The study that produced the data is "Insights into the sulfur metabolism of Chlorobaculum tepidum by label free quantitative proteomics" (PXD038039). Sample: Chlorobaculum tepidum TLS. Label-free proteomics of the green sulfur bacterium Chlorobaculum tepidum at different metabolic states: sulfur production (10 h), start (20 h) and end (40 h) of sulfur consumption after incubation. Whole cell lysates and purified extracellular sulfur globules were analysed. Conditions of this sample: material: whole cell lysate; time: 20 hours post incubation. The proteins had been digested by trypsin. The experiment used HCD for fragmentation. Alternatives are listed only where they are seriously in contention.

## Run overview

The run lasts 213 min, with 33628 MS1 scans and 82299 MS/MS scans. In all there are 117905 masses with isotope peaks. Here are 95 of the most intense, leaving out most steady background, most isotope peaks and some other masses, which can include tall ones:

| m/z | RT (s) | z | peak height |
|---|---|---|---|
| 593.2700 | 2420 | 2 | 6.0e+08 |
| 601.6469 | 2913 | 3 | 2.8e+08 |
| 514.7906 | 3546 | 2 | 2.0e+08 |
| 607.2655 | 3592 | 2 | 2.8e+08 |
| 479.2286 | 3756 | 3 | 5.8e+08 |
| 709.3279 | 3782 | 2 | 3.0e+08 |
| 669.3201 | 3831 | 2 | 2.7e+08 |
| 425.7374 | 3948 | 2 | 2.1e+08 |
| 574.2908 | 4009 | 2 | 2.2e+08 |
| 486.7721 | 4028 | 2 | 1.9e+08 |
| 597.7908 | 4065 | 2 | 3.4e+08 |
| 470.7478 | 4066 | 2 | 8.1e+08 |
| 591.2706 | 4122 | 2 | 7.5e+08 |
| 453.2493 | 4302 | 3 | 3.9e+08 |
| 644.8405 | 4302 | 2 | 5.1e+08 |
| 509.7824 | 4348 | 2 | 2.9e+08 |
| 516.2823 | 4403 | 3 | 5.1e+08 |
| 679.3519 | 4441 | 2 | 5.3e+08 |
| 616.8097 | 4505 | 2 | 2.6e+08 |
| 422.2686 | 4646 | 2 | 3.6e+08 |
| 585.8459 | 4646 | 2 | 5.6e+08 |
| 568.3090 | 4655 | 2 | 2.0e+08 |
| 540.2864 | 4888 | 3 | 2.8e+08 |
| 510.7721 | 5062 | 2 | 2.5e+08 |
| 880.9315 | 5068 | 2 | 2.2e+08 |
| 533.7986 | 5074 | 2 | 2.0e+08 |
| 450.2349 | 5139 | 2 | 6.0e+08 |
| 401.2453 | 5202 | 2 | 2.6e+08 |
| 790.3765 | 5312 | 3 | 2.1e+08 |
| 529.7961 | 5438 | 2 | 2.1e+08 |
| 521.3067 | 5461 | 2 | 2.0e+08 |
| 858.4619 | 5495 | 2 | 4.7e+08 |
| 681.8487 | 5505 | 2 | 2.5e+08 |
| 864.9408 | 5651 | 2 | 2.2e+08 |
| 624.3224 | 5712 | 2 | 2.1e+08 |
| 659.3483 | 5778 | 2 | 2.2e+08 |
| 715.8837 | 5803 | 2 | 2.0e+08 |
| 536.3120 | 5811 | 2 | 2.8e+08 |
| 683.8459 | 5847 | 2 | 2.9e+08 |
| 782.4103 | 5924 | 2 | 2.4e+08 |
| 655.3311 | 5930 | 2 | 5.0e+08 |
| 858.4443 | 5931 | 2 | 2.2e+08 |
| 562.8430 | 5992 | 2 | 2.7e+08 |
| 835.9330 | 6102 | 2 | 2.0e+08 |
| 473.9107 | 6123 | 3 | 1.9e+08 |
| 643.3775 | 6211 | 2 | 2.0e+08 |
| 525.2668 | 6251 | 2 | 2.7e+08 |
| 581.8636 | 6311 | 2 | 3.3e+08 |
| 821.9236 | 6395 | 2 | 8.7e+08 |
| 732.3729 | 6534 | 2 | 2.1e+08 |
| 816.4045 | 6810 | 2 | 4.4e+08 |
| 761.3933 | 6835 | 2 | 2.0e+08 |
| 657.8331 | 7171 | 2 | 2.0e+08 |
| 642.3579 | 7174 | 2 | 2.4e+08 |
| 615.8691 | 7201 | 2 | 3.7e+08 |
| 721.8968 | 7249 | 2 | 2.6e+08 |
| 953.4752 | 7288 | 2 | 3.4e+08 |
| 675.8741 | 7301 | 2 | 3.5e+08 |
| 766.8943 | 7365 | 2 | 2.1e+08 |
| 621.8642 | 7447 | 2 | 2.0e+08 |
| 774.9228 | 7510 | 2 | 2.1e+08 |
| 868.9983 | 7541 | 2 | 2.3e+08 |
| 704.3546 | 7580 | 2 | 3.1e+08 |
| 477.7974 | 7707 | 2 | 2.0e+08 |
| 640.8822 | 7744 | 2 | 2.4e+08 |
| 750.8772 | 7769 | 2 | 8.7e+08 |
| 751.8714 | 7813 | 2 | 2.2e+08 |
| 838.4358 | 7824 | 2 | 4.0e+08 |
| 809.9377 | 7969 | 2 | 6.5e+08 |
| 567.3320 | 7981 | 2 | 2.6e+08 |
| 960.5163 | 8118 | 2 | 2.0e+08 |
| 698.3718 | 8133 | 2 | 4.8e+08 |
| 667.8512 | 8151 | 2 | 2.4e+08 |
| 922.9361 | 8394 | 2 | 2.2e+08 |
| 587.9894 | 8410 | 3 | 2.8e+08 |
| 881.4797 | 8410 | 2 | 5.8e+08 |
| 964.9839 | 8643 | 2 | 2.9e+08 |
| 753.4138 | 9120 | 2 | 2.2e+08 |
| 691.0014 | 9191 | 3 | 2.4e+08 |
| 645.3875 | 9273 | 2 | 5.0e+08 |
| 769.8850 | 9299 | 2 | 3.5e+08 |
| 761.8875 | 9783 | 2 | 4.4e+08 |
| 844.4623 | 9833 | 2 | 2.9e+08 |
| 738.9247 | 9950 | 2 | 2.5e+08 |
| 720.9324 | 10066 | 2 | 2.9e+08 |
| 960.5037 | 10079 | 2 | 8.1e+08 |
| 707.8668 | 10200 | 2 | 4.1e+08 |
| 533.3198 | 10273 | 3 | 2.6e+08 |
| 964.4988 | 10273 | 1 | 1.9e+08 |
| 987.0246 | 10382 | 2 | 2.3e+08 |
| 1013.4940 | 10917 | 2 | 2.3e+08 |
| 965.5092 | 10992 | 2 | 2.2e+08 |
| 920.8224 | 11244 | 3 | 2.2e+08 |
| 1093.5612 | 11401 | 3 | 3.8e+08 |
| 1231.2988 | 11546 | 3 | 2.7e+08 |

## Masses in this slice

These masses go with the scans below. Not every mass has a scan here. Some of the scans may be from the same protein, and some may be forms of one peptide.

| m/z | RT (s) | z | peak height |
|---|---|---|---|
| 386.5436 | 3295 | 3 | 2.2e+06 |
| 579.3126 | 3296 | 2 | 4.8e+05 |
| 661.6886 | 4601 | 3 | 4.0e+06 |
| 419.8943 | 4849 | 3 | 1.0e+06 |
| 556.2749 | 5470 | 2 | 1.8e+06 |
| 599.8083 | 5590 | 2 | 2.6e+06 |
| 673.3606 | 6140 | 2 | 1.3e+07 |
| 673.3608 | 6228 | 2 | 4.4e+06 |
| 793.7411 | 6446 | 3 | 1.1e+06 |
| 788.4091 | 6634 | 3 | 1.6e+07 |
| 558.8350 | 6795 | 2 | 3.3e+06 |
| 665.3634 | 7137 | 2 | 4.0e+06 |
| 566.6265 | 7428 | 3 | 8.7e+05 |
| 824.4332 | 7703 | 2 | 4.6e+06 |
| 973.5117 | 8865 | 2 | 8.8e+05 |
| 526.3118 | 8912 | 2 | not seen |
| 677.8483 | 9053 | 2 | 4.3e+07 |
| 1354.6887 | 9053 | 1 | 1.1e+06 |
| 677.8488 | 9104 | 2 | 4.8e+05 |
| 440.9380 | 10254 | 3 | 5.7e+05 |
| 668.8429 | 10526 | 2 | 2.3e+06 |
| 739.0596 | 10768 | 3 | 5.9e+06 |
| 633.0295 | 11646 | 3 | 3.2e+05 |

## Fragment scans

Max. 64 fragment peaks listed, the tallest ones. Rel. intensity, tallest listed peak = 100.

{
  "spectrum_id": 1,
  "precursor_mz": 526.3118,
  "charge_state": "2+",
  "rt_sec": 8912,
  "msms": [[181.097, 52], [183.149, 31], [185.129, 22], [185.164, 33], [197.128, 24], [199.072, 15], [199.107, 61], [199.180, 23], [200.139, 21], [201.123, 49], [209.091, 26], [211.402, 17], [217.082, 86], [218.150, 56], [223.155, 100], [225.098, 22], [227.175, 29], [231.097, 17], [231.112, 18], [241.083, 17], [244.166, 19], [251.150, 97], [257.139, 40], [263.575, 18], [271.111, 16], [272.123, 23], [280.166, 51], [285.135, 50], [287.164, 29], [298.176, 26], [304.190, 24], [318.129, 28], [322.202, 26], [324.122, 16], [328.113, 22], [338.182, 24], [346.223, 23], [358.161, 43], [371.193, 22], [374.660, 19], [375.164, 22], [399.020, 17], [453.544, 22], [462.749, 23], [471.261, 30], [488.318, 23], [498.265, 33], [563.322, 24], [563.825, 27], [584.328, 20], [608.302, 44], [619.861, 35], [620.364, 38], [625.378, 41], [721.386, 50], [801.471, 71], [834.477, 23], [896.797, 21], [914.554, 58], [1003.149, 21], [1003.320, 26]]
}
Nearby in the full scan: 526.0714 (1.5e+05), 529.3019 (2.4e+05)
Proposed peptide: HLLEDLLAK
Est. probability: 0.99
Other possibilities: none in contention
Fragment assignments:
| m/z | ion |
|---|---|
| 218.150 | y(2) |
| 801.471 | y(7) |
| 914.554 | y(8) |
| 251.150 | b(2) |
| 608.302 | b(5) |
| 721.386 | b(6) |
| 834.477 | b(7) |
| 200.139 | y(2)-H2O |
| 201.123 | y(2)-NH3 |
| 346.223 | b(3)-H2O |
| 223.155 | a(2) |
| 358.161 | internal LED |

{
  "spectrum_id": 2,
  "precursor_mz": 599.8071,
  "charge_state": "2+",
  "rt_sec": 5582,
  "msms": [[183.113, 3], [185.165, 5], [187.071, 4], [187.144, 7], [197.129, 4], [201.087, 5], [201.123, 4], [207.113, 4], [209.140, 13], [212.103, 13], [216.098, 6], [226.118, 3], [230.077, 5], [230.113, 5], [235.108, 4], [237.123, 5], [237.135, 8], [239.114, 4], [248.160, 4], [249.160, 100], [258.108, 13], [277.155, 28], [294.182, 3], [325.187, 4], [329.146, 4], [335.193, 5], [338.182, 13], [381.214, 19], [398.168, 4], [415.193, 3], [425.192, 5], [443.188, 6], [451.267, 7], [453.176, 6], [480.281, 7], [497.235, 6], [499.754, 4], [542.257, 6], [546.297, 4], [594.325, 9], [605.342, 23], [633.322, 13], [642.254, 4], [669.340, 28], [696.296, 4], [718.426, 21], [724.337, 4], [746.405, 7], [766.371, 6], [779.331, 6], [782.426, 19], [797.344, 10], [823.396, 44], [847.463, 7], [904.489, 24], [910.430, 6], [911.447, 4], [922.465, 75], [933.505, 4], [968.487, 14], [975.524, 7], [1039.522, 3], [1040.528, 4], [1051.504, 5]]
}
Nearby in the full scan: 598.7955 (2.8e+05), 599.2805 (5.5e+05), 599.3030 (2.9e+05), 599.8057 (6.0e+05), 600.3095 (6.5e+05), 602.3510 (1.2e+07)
Proposed peptide: YIVGGDNVSFK
Est. probability: 0.99
Other possibilities: none in contention
Fragment assignments:
| m/z | ion |
|---|---|
| 294.182 | y(2) |
| 381.214 | y(3) |
| 480.281 | y(4) |
| 594.325 | y(5) |
| 766.371 | y(7) |
| 823.396 | y(8) |
| 922.465 | y(9) |
| 277.155 | b(2) |
| 249.160 | a(2) |
| 207.113 | internal SF-CO |
| 230.077 | internal DN |
| 235.108 | internal SF |
| 329.146 | internal DNV |
Looks chimeric with: ASAGEIAM[Oxidation]LYR, 2+, precursor 599.30. Ions: b(3) 230.113, y(2) 338.182, y(3) 451.267, y(5) 669.340, y(6) 782.426, y(8) 968.487, y(9) 1039.522

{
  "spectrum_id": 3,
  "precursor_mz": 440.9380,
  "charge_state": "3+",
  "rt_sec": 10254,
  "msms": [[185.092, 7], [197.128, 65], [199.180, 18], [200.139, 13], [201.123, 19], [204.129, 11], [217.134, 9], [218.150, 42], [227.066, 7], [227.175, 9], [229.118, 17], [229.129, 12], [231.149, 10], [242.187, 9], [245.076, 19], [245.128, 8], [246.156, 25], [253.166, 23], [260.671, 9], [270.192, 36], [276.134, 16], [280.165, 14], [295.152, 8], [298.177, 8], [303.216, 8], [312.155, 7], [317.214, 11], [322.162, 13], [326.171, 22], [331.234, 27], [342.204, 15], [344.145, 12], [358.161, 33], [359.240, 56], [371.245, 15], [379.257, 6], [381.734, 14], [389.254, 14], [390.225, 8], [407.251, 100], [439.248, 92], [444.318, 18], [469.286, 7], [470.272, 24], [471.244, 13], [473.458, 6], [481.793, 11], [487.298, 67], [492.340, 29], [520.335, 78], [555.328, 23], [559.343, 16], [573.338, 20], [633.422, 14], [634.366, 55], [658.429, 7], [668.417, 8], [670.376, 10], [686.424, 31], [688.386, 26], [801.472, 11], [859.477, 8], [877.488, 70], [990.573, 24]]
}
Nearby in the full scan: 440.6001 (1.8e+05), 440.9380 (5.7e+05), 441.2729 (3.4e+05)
Against scan 1, this peptide measures about 269.18 Da heavier. The peaks in common include scan 1's y(2) and y(7). Moved by the same mass: that scan's b(2) to 520.335 (b(4) here), b(5) to 877.488 (b(7) here), b(6) to 990.573 (b(8) here).
Proposed peptide: IRHLLEDLLAK
Est. probability: 0.99
Other possibilities: none in contention
Fragment assignments:
| m/z | ion |
|---|---|
| 218.150 | y(2) |
| 331.234 | y(3) |
| 444.318 | y(4) |
| 559.343 | y(5) |
| 688.386 | y(6) |
| 801.472 | y(7) |
| 270.192 | b(2) |
| 407.251 | b(3) |
| 204.129 | b(3)++ |
| 520.335 | b(4) |
| 260.671 | b(4)++ |
| 633.422 | b(5) |
| 317.214 | b(5)++ |
| 381.734 | b(6)++ |
| 877.488 | b(7) |
| 439.248 | b(7)++ |
| 990.573 | b(8) |
| 200.139 | y(2)-H2O |
| 201.123 | y(2)-NH3 |
| 670.376 | y(6)-H2O |
| 253.166 | b(2)-NH3 |
| 390.225 | b(3)-NH3 |
| 859.477 | b(7)-H2O |
| 379.257 | a(3) |
| 492.340 | a(4) |
| 199.180 | internal LL-CO |
| 227.066 | internal ED-H2O |
| 227.175 | internal LL |
| 229.118 | internal DL |
| 245.076 | internal ED |
| 342.204 | internal DLL |
| 358.161 | internal LED |
| 471.244 | internal LLED |
Looks chimeric with: KLFPSIFQLAR, 3+, precursor 440.60. Ions: b(2) 242.187, y(2) 246.156, y(3) 359.240, b(3) 389.254, y(4) 487.298, b(5) 573.338, y(5) 634.366, b(6) 686.424

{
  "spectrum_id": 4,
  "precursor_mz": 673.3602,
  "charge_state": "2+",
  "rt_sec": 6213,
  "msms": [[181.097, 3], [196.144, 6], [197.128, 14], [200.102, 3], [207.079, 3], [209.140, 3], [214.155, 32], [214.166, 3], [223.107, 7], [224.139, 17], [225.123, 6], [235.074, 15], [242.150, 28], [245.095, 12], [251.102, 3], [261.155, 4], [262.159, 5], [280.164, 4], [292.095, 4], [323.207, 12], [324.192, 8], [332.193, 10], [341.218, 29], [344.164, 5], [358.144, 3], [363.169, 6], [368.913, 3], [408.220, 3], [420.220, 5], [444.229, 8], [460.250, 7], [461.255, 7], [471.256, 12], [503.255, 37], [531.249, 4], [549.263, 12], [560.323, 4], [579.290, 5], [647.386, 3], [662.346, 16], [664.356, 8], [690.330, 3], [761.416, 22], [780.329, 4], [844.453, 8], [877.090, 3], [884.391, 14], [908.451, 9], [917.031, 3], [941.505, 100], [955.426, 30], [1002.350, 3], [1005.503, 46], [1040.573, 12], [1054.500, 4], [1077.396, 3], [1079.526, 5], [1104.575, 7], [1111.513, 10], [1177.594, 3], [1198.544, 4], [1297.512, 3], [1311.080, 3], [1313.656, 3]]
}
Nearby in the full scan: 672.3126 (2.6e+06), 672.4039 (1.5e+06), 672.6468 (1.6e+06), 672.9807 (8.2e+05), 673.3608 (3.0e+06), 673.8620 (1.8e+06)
Proposed peptide: QLVPM[Oxidation]VIETSGR
Est. probability: 0.99
Other possibilities: none in contention
Fragment assignments:
| m/z | ion |
|---|---|
| 420.220 | y(4) |
| 549.263 | y(5) |
| 662.346 | y(6) |
| 761.416 | y(7) |
| 908.451 | y(8) |
| 1005.503 | y(9) |
| 503.255 | y(9)++ |
| 1104.575 | y(10) |
| 242.150 | b(2) |
| 341.218 | b(3) |
| 531.249 | y(5)-H2O |
| 844.453 | y(8)-CH4SO |
| 941.505 | y(9)-CH4SO |
| 471.256 | y(9)-CH4SO++ |
| 1040.573 | y(10)-CH4SO |
| 224.139 | b(2)-H2O |
| 225.123 | b(2)-NH3 |
| 323.207 | b(3)-H2O |
| 324.192 | b(3)-NH3 |
| 214.155 | a(2) |
| 664.356 | precursor-H2O++ |
| 197.128 | internal VP |
| 245.095 | internal PM[Oxidation] |
| 344.164 | internal VPM[Oxidation] |

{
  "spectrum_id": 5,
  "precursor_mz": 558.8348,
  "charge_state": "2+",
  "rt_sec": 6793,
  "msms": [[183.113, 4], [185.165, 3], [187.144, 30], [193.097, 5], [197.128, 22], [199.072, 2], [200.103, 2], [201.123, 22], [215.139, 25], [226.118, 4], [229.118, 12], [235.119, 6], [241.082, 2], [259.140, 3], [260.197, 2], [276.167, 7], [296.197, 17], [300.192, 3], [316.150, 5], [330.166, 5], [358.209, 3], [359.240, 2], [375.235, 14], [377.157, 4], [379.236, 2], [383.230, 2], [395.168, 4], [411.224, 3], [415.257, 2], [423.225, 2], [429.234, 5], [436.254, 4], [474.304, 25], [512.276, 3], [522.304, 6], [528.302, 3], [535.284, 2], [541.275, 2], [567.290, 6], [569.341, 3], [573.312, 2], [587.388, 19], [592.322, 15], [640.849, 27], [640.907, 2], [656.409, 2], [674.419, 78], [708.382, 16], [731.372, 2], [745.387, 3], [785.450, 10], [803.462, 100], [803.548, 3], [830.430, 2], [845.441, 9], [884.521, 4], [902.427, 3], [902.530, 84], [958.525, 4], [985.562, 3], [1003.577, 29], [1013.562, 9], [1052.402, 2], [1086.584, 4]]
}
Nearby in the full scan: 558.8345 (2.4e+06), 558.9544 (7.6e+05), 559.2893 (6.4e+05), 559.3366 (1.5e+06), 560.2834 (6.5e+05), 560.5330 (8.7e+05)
Proposed peptide: LTVESLVVTR
Est. probability: 0.99
Other possibilities: none in contention
Fragment assignments:
| m/z | ion |
|---|---|
| 276.167 | y(2) |
| 375.235 | y(3) |
| 474.304 | y(4) |
| 587.388 | y(5) |
| 674.419 | y(6) |
| 803.462 | y(7) |
| 902.530 | y(8) |
| 1003.577 | y(9) |
| 215.139 | b(2) |
| 259.140 | y(2)-NH3 |
| 358.209 | y(3)-NH3 |
| 656.409 | y(6)-H2O |
| 785.450 | y(7)-H2O |
| 884.521 | y(8)-H2O |
| 985.562 | y(9)-H2O |
| 197.128 | b(2)-H2O |
| 296.197 | b(3)-H2O |
| 512.276 | b(5)-H2O |
| 187.144 | a(2) |
| 183.113 | internal TV-H2O |
| 201.123 | internal TV |
| 229.118 | internal VE |
| 300.192 | internal SLV |
| 316.150 | internal VES |
| 330.166 | internal TVE |
| 429.234 | internal VESL |

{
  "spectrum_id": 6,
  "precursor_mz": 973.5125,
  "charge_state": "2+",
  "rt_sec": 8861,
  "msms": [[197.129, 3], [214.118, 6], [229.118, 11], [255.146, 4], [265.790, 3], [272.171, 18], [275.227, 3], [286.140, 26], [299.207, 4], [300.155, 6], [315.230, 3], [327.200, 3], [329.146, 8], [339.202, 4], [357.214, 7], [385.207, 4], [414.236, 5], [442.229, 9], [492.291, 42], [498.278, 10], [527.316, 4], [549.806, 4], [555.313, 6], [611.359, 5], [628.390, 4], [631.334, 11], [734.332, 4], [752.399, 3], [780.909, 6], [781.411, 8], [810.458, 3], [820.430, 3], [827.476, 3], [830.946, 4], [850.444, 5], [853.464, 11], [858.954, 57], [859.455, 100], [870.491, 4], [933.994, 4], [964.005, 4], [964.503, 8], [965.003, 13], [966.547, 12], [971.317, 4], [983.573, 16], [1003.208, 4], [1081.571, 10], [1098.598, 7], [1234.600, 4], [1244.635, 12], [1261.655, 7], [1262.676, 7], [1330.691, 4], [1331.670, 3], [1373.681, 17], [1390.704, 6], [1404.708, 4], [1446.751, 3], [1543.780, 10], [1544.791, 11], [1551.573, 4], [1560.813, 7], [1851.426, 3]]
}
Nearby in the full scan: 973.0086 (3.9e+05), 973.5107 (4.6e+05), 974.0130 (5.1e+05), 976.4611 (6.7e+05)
Proposed peptide: unassigned

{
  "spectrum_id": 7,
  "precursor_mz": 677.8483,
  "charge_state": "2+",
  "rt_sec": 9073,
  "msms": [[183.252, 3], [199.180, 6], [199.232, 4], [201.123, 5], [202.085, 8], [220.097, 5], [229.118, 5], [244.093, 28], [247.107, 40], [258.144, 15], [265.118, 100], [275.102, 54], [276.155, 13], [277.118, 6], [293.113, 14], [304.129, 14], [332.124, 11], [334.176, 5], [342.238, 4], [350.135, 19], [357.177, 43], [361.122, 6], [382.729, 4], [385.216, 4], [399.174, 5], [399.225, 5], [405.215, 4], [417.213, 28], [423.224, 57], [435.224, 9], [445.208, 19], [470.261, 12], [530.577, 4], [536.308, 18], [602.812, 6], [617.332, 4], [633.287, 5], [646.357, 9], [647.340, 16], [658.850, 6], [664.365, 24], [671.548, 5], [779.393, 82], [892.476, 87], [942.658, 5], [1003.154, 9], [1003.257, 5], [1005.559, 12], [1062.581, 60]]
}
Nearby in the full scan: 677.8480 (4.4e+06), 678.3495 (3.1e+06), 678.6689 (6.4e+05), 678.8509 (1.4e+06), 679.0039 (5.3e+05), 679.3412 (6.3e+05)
Proposed peptide: EYGLIDQIFEK
Est. probability: 0.99
Other possibilities: none in contention
Fragment assignments:
| m/z | ion |
|---|---|
| 276.155 | y(2) |
| 423.224 | y(3) |
| 536.308 | y(4) |
| 664.365 | y(5) |
| 779.393 | y(6) |
| 892.476 | y(7) |
| 1005.559 | y(8) |
| 1062.581 | y(9) |
| 293.113 | b(2) |
| 350.135 | b(3) |
| 258.144 | y(2)-H2O |
| 405.215 | y(3)-H2O |
| 646.357 | y(5)-H2O |
| 647.340 | y(5)-NH3 |
| 275.102 | b(2)-H2O |
| 332.124 | b(3)-H2O |
| 445.208 | b(4)-H2O |
| 265.118 | a(2) |
| 201.123 | internal ID-CO |
| 229.118 | internal ID |
| 244.093 | internal DQ |
| 277.118 | internal FE |
| 334.176 | internal YGL |
| 357.177 | internal IDQ |
| 399.225 | internal GLID |
| 470.261 | internal LIDQ |

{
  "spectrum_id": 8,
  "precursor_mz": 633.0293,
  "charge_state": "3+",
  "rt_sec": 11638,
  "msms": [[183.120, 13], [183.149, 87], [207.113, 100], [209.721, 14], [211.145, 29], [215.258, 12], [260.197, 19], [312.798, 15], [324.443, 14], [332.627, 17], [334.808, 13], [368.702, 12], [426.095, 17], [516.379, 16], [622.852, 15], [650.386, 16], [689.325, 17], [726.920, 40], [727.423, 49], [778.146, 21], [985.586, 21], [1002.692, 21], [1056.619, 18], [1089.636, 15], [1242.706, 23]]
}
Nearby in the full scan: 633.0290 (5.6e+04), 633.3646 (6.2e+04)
Proposed peptide: SFPLPIWAAHAVSFLLK
Est. probability: 0.90
Other possibilities: none in contention
Fragment assignments:
| m/z | ion |
|---|---|
| 260.197 | y(2) |
| 985.586 | y(9) |
| 1056.619 | y(10) |
| 1242.706 | y(11) |
| 726.920 | y(13)++ |
| 207.113 | a(2) |
| 727.423 | y(13)++ M+1 |

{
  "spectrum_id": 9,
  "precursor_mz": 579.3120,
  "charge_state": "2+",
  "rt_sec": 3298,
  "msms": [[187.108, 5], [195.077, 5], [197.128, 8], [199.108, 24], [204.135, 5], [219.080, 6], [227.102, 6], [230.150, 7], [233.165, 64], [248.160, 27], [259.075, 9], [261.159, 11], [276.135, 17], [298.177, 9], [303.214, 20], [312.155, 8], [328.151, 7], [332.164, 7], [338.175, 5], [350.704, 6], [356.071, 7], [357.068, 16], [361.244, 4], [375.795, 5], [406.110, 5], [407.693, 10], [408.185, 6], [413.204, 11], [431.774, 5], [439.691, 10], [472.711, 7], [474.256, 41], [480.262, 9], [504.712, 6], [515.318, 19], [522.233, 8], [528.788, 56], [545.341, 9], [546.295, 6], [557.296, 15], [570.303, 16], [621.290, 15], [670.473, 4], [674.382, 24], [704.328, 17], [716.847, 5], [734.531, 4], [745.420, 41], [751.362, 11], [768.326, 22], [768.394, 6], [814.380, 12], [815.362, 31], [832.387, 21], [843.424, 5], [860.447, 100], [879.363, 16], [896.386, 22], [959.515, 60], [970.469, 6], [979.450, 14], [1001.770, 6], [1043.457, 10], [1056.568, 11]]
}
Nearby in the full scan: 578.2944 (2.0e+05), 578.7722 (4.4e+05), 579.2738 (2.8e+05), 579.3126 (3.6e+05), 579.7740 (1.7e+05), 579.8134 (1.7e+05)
Proposed peptide: TPVDAELEKR
Est. probability: 0.99
Other possibilities: none in contention
Fragment assignments:
| m/z | ion |
|---|---|
| 303.214 | y(2) |
| 545.341 | y(4) |
| 674.382 | y(5) |
| 745.420 | y(6) |
| 860.447 | y(7) |
| 959.515 | y(8) |
| 480.262 | y(8)++ |
| 1056.568 | y(9) |
| 528.788 | y(9)++ |
| 199.108 | b(2) |
| 298.177 | b(3) |
| 413.204 | b(4) |
| 843.424 | y(7)-NH3 |
| 570.303 | precursor-H2O++ |
| 312.155 | internal PVD |
Looks chimeric with: IFQM[Oxidation]M[Oxidation]PETK, 2+, precursor 578.77. Ions: y(2) 248.160, b(2) 261.159, y(4) 474.256, y(5) 621.290, y(6) 768.326, y(7) 896.386, y(8) 1043.457

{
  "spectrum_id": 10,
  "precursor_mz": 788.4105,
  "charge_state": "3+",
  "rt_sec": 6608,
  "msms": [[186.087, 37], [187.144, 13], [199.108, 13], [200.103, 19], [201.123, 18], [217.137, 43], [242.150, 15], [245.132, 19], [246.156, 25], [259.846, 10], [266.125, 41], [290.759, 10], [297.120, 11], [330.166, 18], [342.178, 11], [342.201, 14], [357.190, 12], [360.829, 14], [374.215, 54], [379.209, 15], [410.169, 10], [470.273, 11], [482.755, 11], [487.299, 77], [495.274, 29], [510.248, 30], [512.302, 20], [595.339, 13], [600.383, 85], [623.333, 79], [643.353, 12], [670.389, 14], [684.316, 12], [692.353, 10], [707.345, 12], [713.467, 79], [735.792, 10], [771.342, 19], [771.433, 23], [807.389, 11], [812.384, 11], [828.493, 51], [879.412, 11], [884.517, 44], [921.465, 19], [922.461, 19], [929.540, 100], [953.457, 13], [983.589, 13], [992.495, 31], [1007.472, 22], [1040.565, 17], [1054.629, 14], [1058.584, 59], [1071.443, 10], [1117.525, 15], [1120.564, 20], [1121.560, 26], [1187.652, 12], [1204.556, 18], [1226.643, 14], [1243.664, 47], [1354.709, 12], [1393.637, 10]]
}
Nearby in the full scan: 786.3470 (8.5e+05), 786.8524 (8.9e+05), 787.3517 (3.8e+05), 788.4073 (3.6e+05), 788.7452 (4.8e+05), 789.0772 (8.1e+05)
Proposed peptide: IMIHQPSGGAQGQETDILIQAR
Est. probability: 0.99
Other possibilities: none in contention
Fragment assignments:
| m/z | ion |
|---|---|
| 246.156 | y(2) |
| 374.215 | y(3) |
| 487.299 | y(4) |
| 600.383 | y(5) |
| 713.467 | y(6) |
| 828.493 | y(7) |
| 929.540 | y(8) |
| 1058.584 | y(9) |
| 1243.664 | y(11) |
| 245.132 | b(2) |
| 495.274 | b(4) |
| 623.333 | b(5) |
| 921.465 | b(9) |
| 992.495 | b(10) |
| 1120.564 | b(11) |
| 357.190 | y(3)-NH3 |
| 470.273 | y(4)-NH3 |
| 1040.565 | y(9)-H2O |
| 1226.643 | y(11)-NH3 |
| 217.137 | a(2) |
| 595.339 | a(5) |
| 186.087 | internal QG |
| 200.103 | internal AQ |
| 242.150 | internal IQ |
| 266.125 | internal HQ |
| 330.166 | internal TDI |
| 342.201 | internal DIL |
| 379.209 | internal IHQ |
| 510.248 | internal MIHQ |
| 922.461 | b(9) M+1 |
| 1121.560 | b(11) M+1 |

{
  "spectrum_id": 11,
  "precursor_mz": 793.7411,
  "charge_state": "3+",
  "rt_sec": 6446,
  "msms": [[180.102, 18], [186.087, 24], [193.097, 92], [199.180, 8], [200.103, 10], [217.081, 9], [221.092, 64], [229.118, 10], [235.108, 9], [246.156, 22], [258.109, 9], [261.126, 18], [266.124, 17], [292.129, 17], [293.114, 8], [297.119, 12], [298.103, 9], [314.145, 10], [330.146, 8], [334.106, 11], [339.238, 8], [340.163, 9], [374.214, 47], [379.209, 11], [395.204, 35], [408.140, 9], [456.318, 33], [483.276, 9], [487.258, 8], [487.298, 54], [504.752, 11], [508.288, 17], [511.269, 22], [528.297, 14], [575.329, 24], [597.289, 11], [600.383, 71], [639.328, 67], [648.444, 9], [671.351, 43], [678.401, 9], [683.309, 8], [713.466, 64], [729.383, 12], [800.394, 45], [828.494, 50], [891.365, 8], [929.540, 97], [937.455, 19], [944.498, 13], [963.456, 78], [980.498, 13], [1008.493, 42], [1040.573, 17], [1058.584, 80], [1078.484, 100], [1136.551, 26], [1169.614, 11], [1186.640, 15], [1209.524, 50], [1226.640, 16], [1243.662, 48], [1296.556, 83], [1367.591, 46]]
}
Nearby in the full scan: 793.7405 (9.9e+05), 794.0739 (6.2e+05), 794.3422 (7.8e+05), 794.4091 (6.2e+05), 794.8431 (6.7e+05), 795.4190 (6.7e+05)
Relative to scan 10, this peptide measures about 15.99 Da heavier. The peaks in common include that scan's y(2), y(4), y(5), y(6), y(7), y(8), y(9) and y(11). Moved by the same mass: scan 10's b(2) to 261.126, b(4) to 511.269, b(5) to 639.328, b(9) to 937.455, b(10) to 1008.493.
Proposed peptide: IM[Oxidation]IHQPSGGAQGQETDILIQAR
Est. probability: 0.99
Other possibilities: none in contention
Fragment assignments:
| m/z | ion |
|---|---|
| 246.156 | y(2) |
| 487.298 | y(4) |
| 600.383 | y(5) |
| 713.466 | y(6) |
| 828.494 | y(7) |
| 929.540 | y(8) |
| 1058.584 | y(9) |
| 1186.640 | y(10) |
| 1243.662 | y(11) |
| 261.126 | b(2) |
| 374.214 | b(3) |
| 511.269 | b(4) |
| 639.328 | b(5) |
| 937.455 | b(9) |
| 1008.493 | b(10) |
| 504.752 | b(10)++ |
| 1136.551 | b(11) |
| 597.289 | b(12)++ |
| 1040.573 | y(9)-H2O |
| 1169.614 | y(10)-NH3 |
| 1226.640 | y(11)-NH3 |
| 575.329 | b(5)-CH4SO |
| 944.498 | b(10)-CH4SO |
| 483.276 | a(4) |
| 980.498 | a(10) |
| 186.087 | internal QG |
| 200.103 | internal AQ |
| 217.081 | internal TD |
| 229.118 | internal DI |
| 258.109 | internal QE |
| 266.124 | internal HQ |
| 314.145 | internal QGQ |
| 379.209 | internal IHQ |
Looks chimeric with: GYASMDYEYIGYR, 2+, precursor 794.34. Ions: b(2) 221.092, b(3) 292.129, y(3) 395.204, y(4) 508.288, y(5) 671.351, y(6) 800.394, y(7) 963.456, y(8) 1078.484, y(9) 1209.524, y(10) 1296.556, y(11) 1367.591

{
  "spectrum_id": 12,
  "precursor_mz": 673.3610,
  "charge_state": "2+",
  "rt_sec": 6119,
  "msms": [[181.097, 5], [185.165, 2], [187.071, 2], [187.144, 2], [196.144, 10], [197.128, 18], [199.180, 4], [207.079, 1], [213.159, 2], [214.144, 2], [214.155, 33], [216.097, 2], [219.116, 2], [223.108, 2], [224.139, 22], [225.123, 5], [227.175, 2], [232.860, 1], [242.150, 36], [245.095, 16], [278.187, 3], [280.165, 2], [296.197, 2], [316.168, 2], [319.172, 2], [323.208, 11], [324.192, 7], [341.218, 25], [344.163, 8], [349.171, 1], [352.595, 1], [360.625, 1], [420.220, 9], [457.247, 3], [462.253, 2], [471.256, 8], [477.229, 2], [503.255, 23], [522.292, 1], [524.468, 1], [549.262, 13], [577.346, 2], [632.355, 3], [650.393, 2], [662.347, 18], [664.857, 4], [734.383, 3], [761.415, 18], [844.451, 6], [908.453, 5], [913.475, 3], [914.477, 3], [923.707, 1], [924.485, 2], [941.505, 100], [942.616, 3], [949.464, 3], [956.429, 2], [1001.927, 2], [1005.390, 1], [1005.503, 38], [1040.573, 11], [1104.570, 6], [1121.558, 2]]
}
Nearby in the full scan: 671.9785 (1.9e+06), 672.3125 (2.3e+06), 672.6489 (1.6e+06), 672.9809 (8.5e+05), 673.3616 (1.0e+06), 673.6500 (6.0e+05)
The same precursor as scan 4, but 2 min earlier. Recurring here: that scan's y(4), y(5), y(6), y(7), y(8), y(9), y(9)++ and y(10).
Proposed peptide: QLVPM[Oxidation]VIETSGR
Est. probability: 0.99
Other possibilities: none in contention
Fragment assignments:
| m/z | ion |
|---|---|
| 319.172 | y(3) |
| 420.220 | y(4) |
| 549.262 | y(5) |
| 662.347 | y(6) |
| 761.415 | y(7) |
| 908.453 | y(8) |
| 1005.503 | y(9) |
| 503.255 | y(9)++ |
| 1104.570 | y(10) |
| 242.150 | b(2) |
| 341.218 | b(3) |
| 844.451 | y(8)-CH4SO |
| 941.505 | y(9)-CH4SO |
| 471.256 | y(9)-CH4SO++ |
| 1040.573 | y(10)-CH4SO |
| 224.139 | b(2)-H2O |
| 225.123 | b(2)-NH3 |
| 323.208 | b(3)-H2O |
| 324.192 | b(3)-NH3 |
| 214.155 | a(2) |
| 185.165 | internal LV-CO |
| 197.128 | internal VP |
| 213.159 | internal LV |
| 245.095 | internal PM[Oxidation] |
| 344.163 | internal VPM[Oxidation] |
| 457.247 | internal LVPM[Oxidation] |

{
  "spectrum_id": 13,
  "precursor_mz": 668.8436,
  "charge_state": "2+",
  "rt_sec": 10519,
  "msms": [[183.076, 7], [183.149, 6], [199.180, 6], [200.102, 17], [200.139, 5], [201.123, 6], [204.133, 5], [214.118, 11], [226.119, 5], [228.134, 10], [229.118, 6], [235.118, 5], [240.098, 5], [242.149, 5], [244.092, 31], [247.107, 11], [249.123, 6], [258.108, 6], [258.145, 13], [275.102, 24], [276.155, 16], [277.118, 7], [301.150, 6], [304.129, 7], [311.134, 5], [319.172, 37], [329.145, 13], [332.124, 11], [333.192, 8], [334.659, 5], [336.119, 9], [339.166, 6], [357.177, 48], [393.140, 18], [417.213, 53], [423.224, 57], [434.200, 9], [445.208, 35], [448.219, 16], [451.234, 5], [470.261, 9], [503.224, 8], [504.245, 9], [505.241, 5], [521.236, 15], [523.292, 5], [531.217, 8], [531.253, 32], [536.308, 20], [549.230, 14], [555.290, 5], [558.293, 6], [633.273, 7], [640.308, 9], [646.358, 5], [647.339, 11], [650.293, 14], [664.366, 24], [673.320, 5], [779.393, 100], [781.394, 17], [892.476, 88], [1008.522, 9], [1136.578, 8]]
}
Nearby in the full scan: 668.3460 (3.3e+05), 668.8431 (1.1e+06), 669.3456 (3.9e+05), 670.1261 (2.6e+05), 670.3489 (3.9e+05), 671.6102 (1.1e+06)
Against scan 7, this peptide measures about 18.01 Da lighter. Shared peaks include that scan's y(2), y(3), y(4), y(5), y(6) and y(7). Shifted by that mass: scan 7's b(2) to 275.102, b(3) to 332.124.
Proposed peptide: [Glu->pyro-Glu]-EYGLIDQIFEK
Est. probability: 0.75
Other possibilities: none in contention
Fragment assignments:
| m/z | ion |
|---|---|
| 276.155 | y(2) |
| 423.224 | y(3) |
| 536.308 | y(4) |
| 664.366 | y(5) |
| 779.393 | y(6) |
| 892.476 | y(7) |
| 275.102 | b(2) |
| 332.124 | b(3) |
| 445.208 | b(4) |
| 558.293 | b(5) |
| 673.320 | b(6) |
| 258.145 | y(2)-H2O |
| 646.358 | y(5)-H2O |
| 647.339 | y(5)-NH3 |
| 247.107 | a(2) |
| 304.129 | a(3) |
| 417.213 | a(4) |
| 201.123 | internal ID-CO |
| 229.118 | internal ID |
| 242.149 | internal QI |
| 244.092 | internal DQ |
| 249.123 | internal FE-CO |
| 277.118 | internal FE |
| 357.177 | internal IDQ |
| 470.261 | internal LIDQ |
| 504.245 | internal DQIF |

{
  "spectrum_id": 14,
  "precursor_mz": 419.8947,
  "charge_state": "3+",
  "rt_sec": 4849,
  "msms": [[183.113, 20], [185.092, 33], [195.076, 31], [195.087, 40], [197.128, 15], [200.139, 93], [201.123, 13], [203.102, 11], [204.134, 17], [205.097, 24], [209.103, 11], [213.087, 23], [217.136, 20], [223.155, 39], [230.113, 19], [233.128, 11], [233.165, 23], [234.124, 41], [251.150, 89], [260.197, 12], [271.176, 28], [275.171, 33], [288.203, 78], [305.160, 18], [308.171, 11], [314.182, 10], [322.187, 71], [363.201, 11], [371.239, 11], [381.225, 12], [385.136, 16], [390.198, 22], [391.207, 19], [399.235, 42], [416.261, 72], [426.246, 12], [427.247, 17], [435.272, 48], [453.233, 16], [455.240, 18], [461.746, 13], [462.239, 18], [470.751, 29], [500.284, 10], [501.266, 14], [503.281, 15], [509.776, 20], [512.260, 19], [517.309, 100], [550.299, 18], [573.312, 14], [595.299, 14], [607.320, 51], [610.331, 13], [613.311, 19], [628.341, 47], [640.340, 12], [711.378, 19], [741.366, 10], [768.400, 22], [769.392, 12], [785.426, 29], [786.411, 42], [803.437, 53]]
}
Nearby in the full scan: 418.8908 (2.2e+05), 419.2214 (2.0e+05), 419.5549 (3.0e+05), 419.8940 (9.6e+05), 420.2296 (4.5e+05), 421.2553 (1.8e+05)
Proposed peptide: GFLHGTQTQLR
Est. probability: 0.99
Other possibilities: none in contention
Fragment assignments:
| m/z | ion |
|---|---|
| 288.203 | y(2) |
| 416.261 | y(3) |
| 517.309 | y(4) |
| 803.437 | y(7) |
| 470.751 | y(8)++ |
| 205.097 | b(2) |
| 455.240 | b(4) |
| 512.260 | b(5) |
| 613.311 | b(6) |
| 741.366 | b(7) |
| 271.176 | y(2)-NH3 |
| 399.235 | y(3)-NH3 |
| 500.284 | y(4)-NH3 |
| 628.341 | y(5)-NH3 |
| 314.182 | y(5)-H2O++ |
| 785.426 | y(7)-H2O |
| 786.411 | y(7)-NH3 |
| 461.746 | y(8)-H2O++ |
| 462.239 | y(8)-NH3++ |
| 595.299 | b(6)-H2O |
| 427.247 | a(4) |
| 308.171 | internal LHG |

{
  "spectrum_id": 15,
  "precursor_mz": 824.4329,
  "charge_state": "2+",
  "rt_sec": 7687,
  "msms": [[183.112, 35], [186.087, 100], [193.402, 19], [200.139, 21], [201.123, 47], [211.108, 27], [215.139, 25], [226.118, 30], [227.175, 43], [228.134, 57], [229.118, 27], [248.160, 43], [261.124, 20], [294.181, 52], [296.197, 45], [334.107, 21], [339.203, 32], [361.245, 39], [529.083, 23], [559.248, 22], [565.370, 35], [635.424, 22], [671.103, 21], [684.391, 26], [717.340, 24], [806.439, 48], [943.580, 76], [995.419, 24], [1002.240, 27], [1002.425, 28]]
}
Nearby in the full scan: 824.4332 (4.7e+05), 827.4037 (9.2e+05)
Proposed peptide: no confident match

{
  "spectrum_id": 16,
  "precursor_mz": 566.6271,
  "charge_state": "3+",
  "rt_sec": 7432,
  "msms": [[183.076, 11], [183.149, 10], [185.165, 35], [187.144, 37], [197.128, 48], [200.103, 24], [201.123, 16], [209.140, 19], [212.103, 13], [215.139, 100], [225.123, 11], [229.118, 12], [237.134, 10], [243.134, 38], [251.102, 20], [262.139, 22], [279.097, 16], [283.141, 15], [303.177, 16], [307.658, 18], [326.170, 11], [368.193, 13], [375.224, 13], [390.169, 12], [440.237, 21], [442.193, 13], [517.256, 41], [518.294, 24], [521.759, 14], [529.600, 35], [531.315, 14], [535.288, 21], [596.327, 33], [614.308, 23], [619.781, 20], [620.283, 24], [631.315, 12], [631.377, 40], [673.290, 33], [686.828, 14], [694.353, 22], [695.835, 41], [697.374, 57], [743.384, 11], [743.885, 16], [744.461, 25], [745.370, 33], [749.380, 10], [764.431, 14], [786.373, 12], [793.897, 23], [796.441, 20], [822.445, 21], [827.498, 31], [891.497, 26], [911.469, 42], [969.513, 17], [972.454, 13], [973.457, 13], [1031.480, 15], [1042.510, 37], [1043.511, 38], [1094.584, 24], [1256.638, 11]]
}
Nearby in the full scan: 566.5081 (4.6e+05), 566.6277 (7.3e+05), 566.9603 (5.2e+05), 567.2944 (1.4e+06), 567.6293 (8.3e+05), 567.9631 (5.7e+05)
Proposed peptide: ELAQTIMDVTGVHQR
Est. probability: 0.99
Other possibilities: none in contention
Fragment assignments:
| m/z | ion |
|---|---|
| 303.177 | y(2) |
| 440.237 | y(3) |
| 596.327 | y(5) |
| 697.374 | y(6) |
| 796.441 | y(7) |
| 911.469 | y(8) |
| 1042.510 | y(9) |
| 521.759 | y(9)++ |
| 1256.638 | y(11) |
| 243.134 | b(2) |
| 225.123 | b(2)-H2O |
| 215.139 | a(2) |
| 1043.511 | y(9) M+1 |

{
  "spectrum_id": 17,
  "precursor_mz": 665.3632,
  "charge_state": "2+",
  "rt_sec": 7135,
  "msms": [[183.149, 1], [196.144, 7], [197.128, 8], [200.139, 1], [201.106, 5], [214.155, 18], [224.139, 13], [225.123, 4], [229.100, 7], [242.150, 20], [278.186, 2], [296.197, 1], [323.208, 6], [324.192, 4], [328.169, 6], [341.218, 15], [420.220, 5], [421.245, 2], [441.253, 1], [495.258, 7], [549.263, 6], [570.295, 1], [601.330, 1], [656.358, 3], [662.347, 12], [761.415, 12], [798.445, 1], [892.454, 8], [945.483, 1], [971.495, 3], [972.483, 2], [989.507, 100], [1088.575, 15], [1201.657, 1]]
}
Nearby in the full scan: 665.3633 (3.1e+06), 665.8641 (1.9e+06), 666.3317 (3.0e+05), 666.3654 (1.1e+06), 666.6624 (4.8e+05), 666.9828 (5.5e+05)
Relative to scan 4, the neutral mass is about 15.99 Da lighter. Recurring here: that scan's b(2), b(3), y(4), y(5), y(6) and y(7). Shifted by that mass, divided by the ion's charge: that scan's y(8) to 892.454, y(9) to 989.507, y(9)++ to 495.258, y(10) to 1088.575.
Proposed peptide: QLVPMVIETSGR
Est. probability: 0.99
Other possibilities: none in contention
Fragment assignments:
| m/z | ion |
|---|---|
| 420.220 | y(4) |
| 549.263 | y(5) |
| 662.347 | y(6) |
| 761.415 | y(7) |
| 892.454 | y(8) |
| 989.507 | y(9) |
| 495.258 | y(9)++ |
| 1088.575 | y(10) |
| 1201.657 | y(11) |
| 601.330 | y(11)++ |
| 242.150 | b(2) |
| 341.218 | b(3) |
| 971.495 | y(9)-H2O |
| 972.483 | y(9)-NH3 |
| 224.139 | b(2)-H2O |
| 225.123 | b(2)-NH3 |
| 323.208 | b(3)-H2O |
| 324.192 | b(3)-NH3 |
| 421.245 | b(4)-NH3 |
| 214.155 | a(2) |
| 656.358 | precursor-H2O++ |
| 197.128 | internal VP |
| 201.106 | internal PM-CO |
| 229.100 | internal PM |
| 328.169 | internal VPM |
| 441.253 | internal LVPM |
| 570.295 | internal PMVIE |

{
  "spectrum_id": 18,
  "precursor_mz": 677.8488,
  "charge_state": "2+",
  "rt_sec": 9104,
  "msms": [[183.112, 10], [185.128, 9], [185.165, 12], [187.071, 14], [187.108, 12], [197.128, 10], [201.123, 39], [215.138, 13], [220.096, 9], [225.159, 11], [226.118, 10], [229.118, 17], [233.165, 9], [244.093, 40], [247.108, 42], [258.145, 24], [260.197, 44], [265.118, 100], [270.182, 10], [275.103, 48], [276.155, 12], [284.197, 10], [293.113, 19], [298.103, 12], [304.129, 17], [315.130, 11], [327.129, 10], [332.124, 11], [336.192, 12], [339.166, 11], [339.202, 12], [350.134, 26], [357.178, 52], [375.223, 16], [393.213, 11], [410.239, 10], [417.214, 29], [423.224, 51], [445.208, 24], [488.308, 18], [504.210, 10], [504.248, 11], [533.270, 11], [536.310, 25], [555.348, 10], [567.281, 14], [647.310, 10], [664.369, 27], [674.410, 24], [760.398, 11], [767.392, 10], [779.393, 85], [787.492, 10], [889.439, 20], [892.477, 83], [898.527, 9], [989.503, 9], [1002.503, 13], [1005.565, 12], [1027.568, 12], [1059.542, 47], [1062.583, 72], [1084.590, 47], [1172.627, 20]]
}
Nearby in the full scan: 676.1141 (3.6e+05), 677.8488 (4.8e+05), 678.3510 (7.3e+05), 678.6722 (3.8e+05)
Same precursor as scan 7. The peaks in common include that scan's y(2), y(3), y(4), y(5), y(6), y(7), y(8) and y(9).
Proposed peptide: EYGLIDQIFEK
Est. probability: 0.99
Other possibilities: none in contention
Fragment assignments:
| m/z | ion |
|---|---|
| 276.155 | y(2) |
| 423.224 | y(3) |
| 536.310 | y(4) |
| 664.369 | y(5) |
| 779.393 | y(6) |
| 892.477 | y(7) |
| 1005.565 | y(8) |
| 1062.583 | y(9) |
| 293.113 | b(2) |
| 350.134 | b(3) |
| 258.145 | y(2)-H2O |
| 275.103 | b(2)-H2O |
| 332.124 | b(3)-H2O |
| 445.208 | b(4)-H2O |
| 265.118 | a(2) |
| 201.123 | internal ID-CO |
| 229.118 | internal ID |
| 244.093 | internal DQ |
| 284.197 | internal GLI |
| 357.178 | internal IDQ |
| 504.248 | internal DQIF |

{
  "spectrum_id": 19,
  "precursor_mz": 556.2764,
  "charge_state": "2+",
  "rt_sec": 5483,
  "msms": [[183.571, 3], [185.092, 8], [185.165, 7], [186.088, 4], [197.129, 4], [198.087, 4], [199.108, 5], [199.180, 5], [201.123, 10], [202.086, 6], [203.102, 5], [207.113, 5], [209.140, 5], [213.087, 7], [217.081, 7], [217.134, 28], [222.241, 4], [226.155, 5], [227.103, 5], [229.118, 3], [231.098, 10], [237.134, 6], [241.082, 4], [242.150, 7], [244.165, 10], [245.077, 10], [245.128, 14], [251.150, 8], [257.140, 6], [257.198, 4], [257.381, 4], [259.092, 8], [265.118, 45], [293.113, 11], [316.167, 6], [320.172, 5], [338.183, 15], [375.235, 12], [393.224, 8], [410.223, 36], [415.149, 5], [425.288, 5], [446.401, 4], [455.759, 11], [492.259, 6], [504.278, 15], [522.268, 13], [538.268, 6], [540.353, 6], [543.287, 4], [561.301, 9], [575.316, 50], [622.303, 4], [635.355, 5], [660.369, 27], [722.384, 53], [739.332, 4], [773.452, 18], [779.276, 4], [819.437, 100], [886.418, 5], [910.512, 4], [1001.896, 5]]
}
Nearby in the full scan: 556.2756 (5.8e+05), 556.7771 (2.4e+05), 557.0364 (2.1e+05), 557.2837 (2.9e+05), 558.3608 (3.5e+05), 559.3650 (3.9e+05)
Proposed peptide: YEPFAESIR
Est. probability: 0.99
Other possibilities: none in contention
Fragment assignments:
| m/z | ion |
|---|---|
| 375.235 | y(3) |
| 504.278 | y(4) |
| 575.316 | y(5) |
| 722.384 | y(6) |
| 819.437 | y(7) |
| 410.223 | y(7)++ |
| 293.113 | b(2) |
| 265.118 | a(2) |
| 199.108 | internal EP-CO |
| 217.081 | internal ES |
| 217.134 | internal PF-CO |
| 227.103 | internal EP |
| 245.128 | internal PF |
| 316.167 | internal PFA |
Looks chimeric with: SLHLVSEAVR, 2+, precursor 555.82. Ions: b(2) 201.123, b(3) 338.183, y(5) 561.301, y(6) 660.369, y(7) 773.452, y(8) 910.512

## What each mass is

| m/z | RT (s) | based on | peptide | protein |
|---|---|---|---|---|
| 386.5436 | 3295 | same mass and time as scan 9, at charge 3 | TPVDAELEKR | Carbohydrate kinase, PfkB family (Q8KD86) |
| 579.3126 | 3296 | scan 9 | TPVDAELEKR | Carbohydrate kinase, PfkB family (Q8KD86) |
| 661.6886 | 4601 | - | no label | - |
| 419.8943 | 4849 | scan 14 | GFLHGTQTQLR | rodA |
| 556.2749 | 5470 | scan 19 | YEPFAESIR | 3-beta hydroxysteroid dehydrogenase/isomerase family protein (Q8KDL0) |
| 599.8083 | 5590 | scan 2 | YIVGGDNVSFK | 3-beta hydroxysteroid dehydrogenase/isomerase family protein (Q8KDL0) |
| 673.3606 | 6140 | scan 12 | QLVPM[Oxidation]VIETSGR | clpP |
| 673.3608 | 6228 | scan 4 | QLVPM[Oxidation]VIETSGR | clpP |
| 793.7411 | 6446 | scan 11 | IM[Oxidation]IHQPSGGAQGQETDILIQAR | clpP |
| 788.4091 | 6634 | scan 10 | IMIHQPSGGAQGQETDILIQAR | clpP |
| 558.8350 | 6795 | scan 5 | LTVESLVVTR | Carbohydrate kinase, PfkB family (Q8KD86) |
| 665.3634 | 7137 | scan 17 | QLVPMVIETSGR | clpP |
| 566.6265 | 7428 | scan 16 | ELAQTIMDVTGVHQR | 3-beta hydroxysteroid dehydrogenase/isomerase family protein (Q8KDL0) |
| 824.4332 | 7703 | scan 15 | no label | - |
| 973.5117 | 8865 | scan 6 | no label | - |
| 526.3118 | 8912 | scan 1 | HLLEDLLAK | clpP |
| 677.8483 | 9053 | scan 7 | EYGLIDQIFEK | clpP |
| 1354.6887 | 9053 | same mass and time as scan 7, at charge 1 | EYGLIDQIFEK | clpP |
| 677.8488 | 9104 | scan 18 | EYGLIDQIFEK | clpP |
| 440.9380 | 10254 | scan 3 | IRHLLEDLLAK | clpP |
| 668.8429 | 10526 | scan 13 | [Glu->pyro-Glu]-EYGLIDQIFEK (uncertain) | clpP, if the peptide is right |
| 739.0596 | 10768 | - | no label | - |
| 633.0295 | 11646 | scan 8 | SFPLPIWAAHAVSFLLK | 3-beta hydroxysteroid dehydrogenase/isomerase family protein (Q8KDL0) |

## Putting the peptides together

- Scans 1, 3, 4, 7, 10, 11, 12, 17 and 18: 5 peptides of ATP-dependent Clp protease proteolytic subunit (clpP, Q8KC73). These scans cover residues 27-38, 145-166, 171-181 and 207-217 of its 225 residues. Scan 13 may belong here too.
- Scans 2, 8, 16 and 19: 4 peptides of 3-beta hydroxysteroid dehydrogenase/isomerase family protein (CT1037, Q8KDL0). These scans cover residues 229-271 and 310-318 of its 331 residues.
- Scans 5 and 9: 2 peptides of Carbohydrate kinase, PfkB family (CT1168, Q8KD86). These scans cover residues 131-140 and 235-244 of its 327 residues.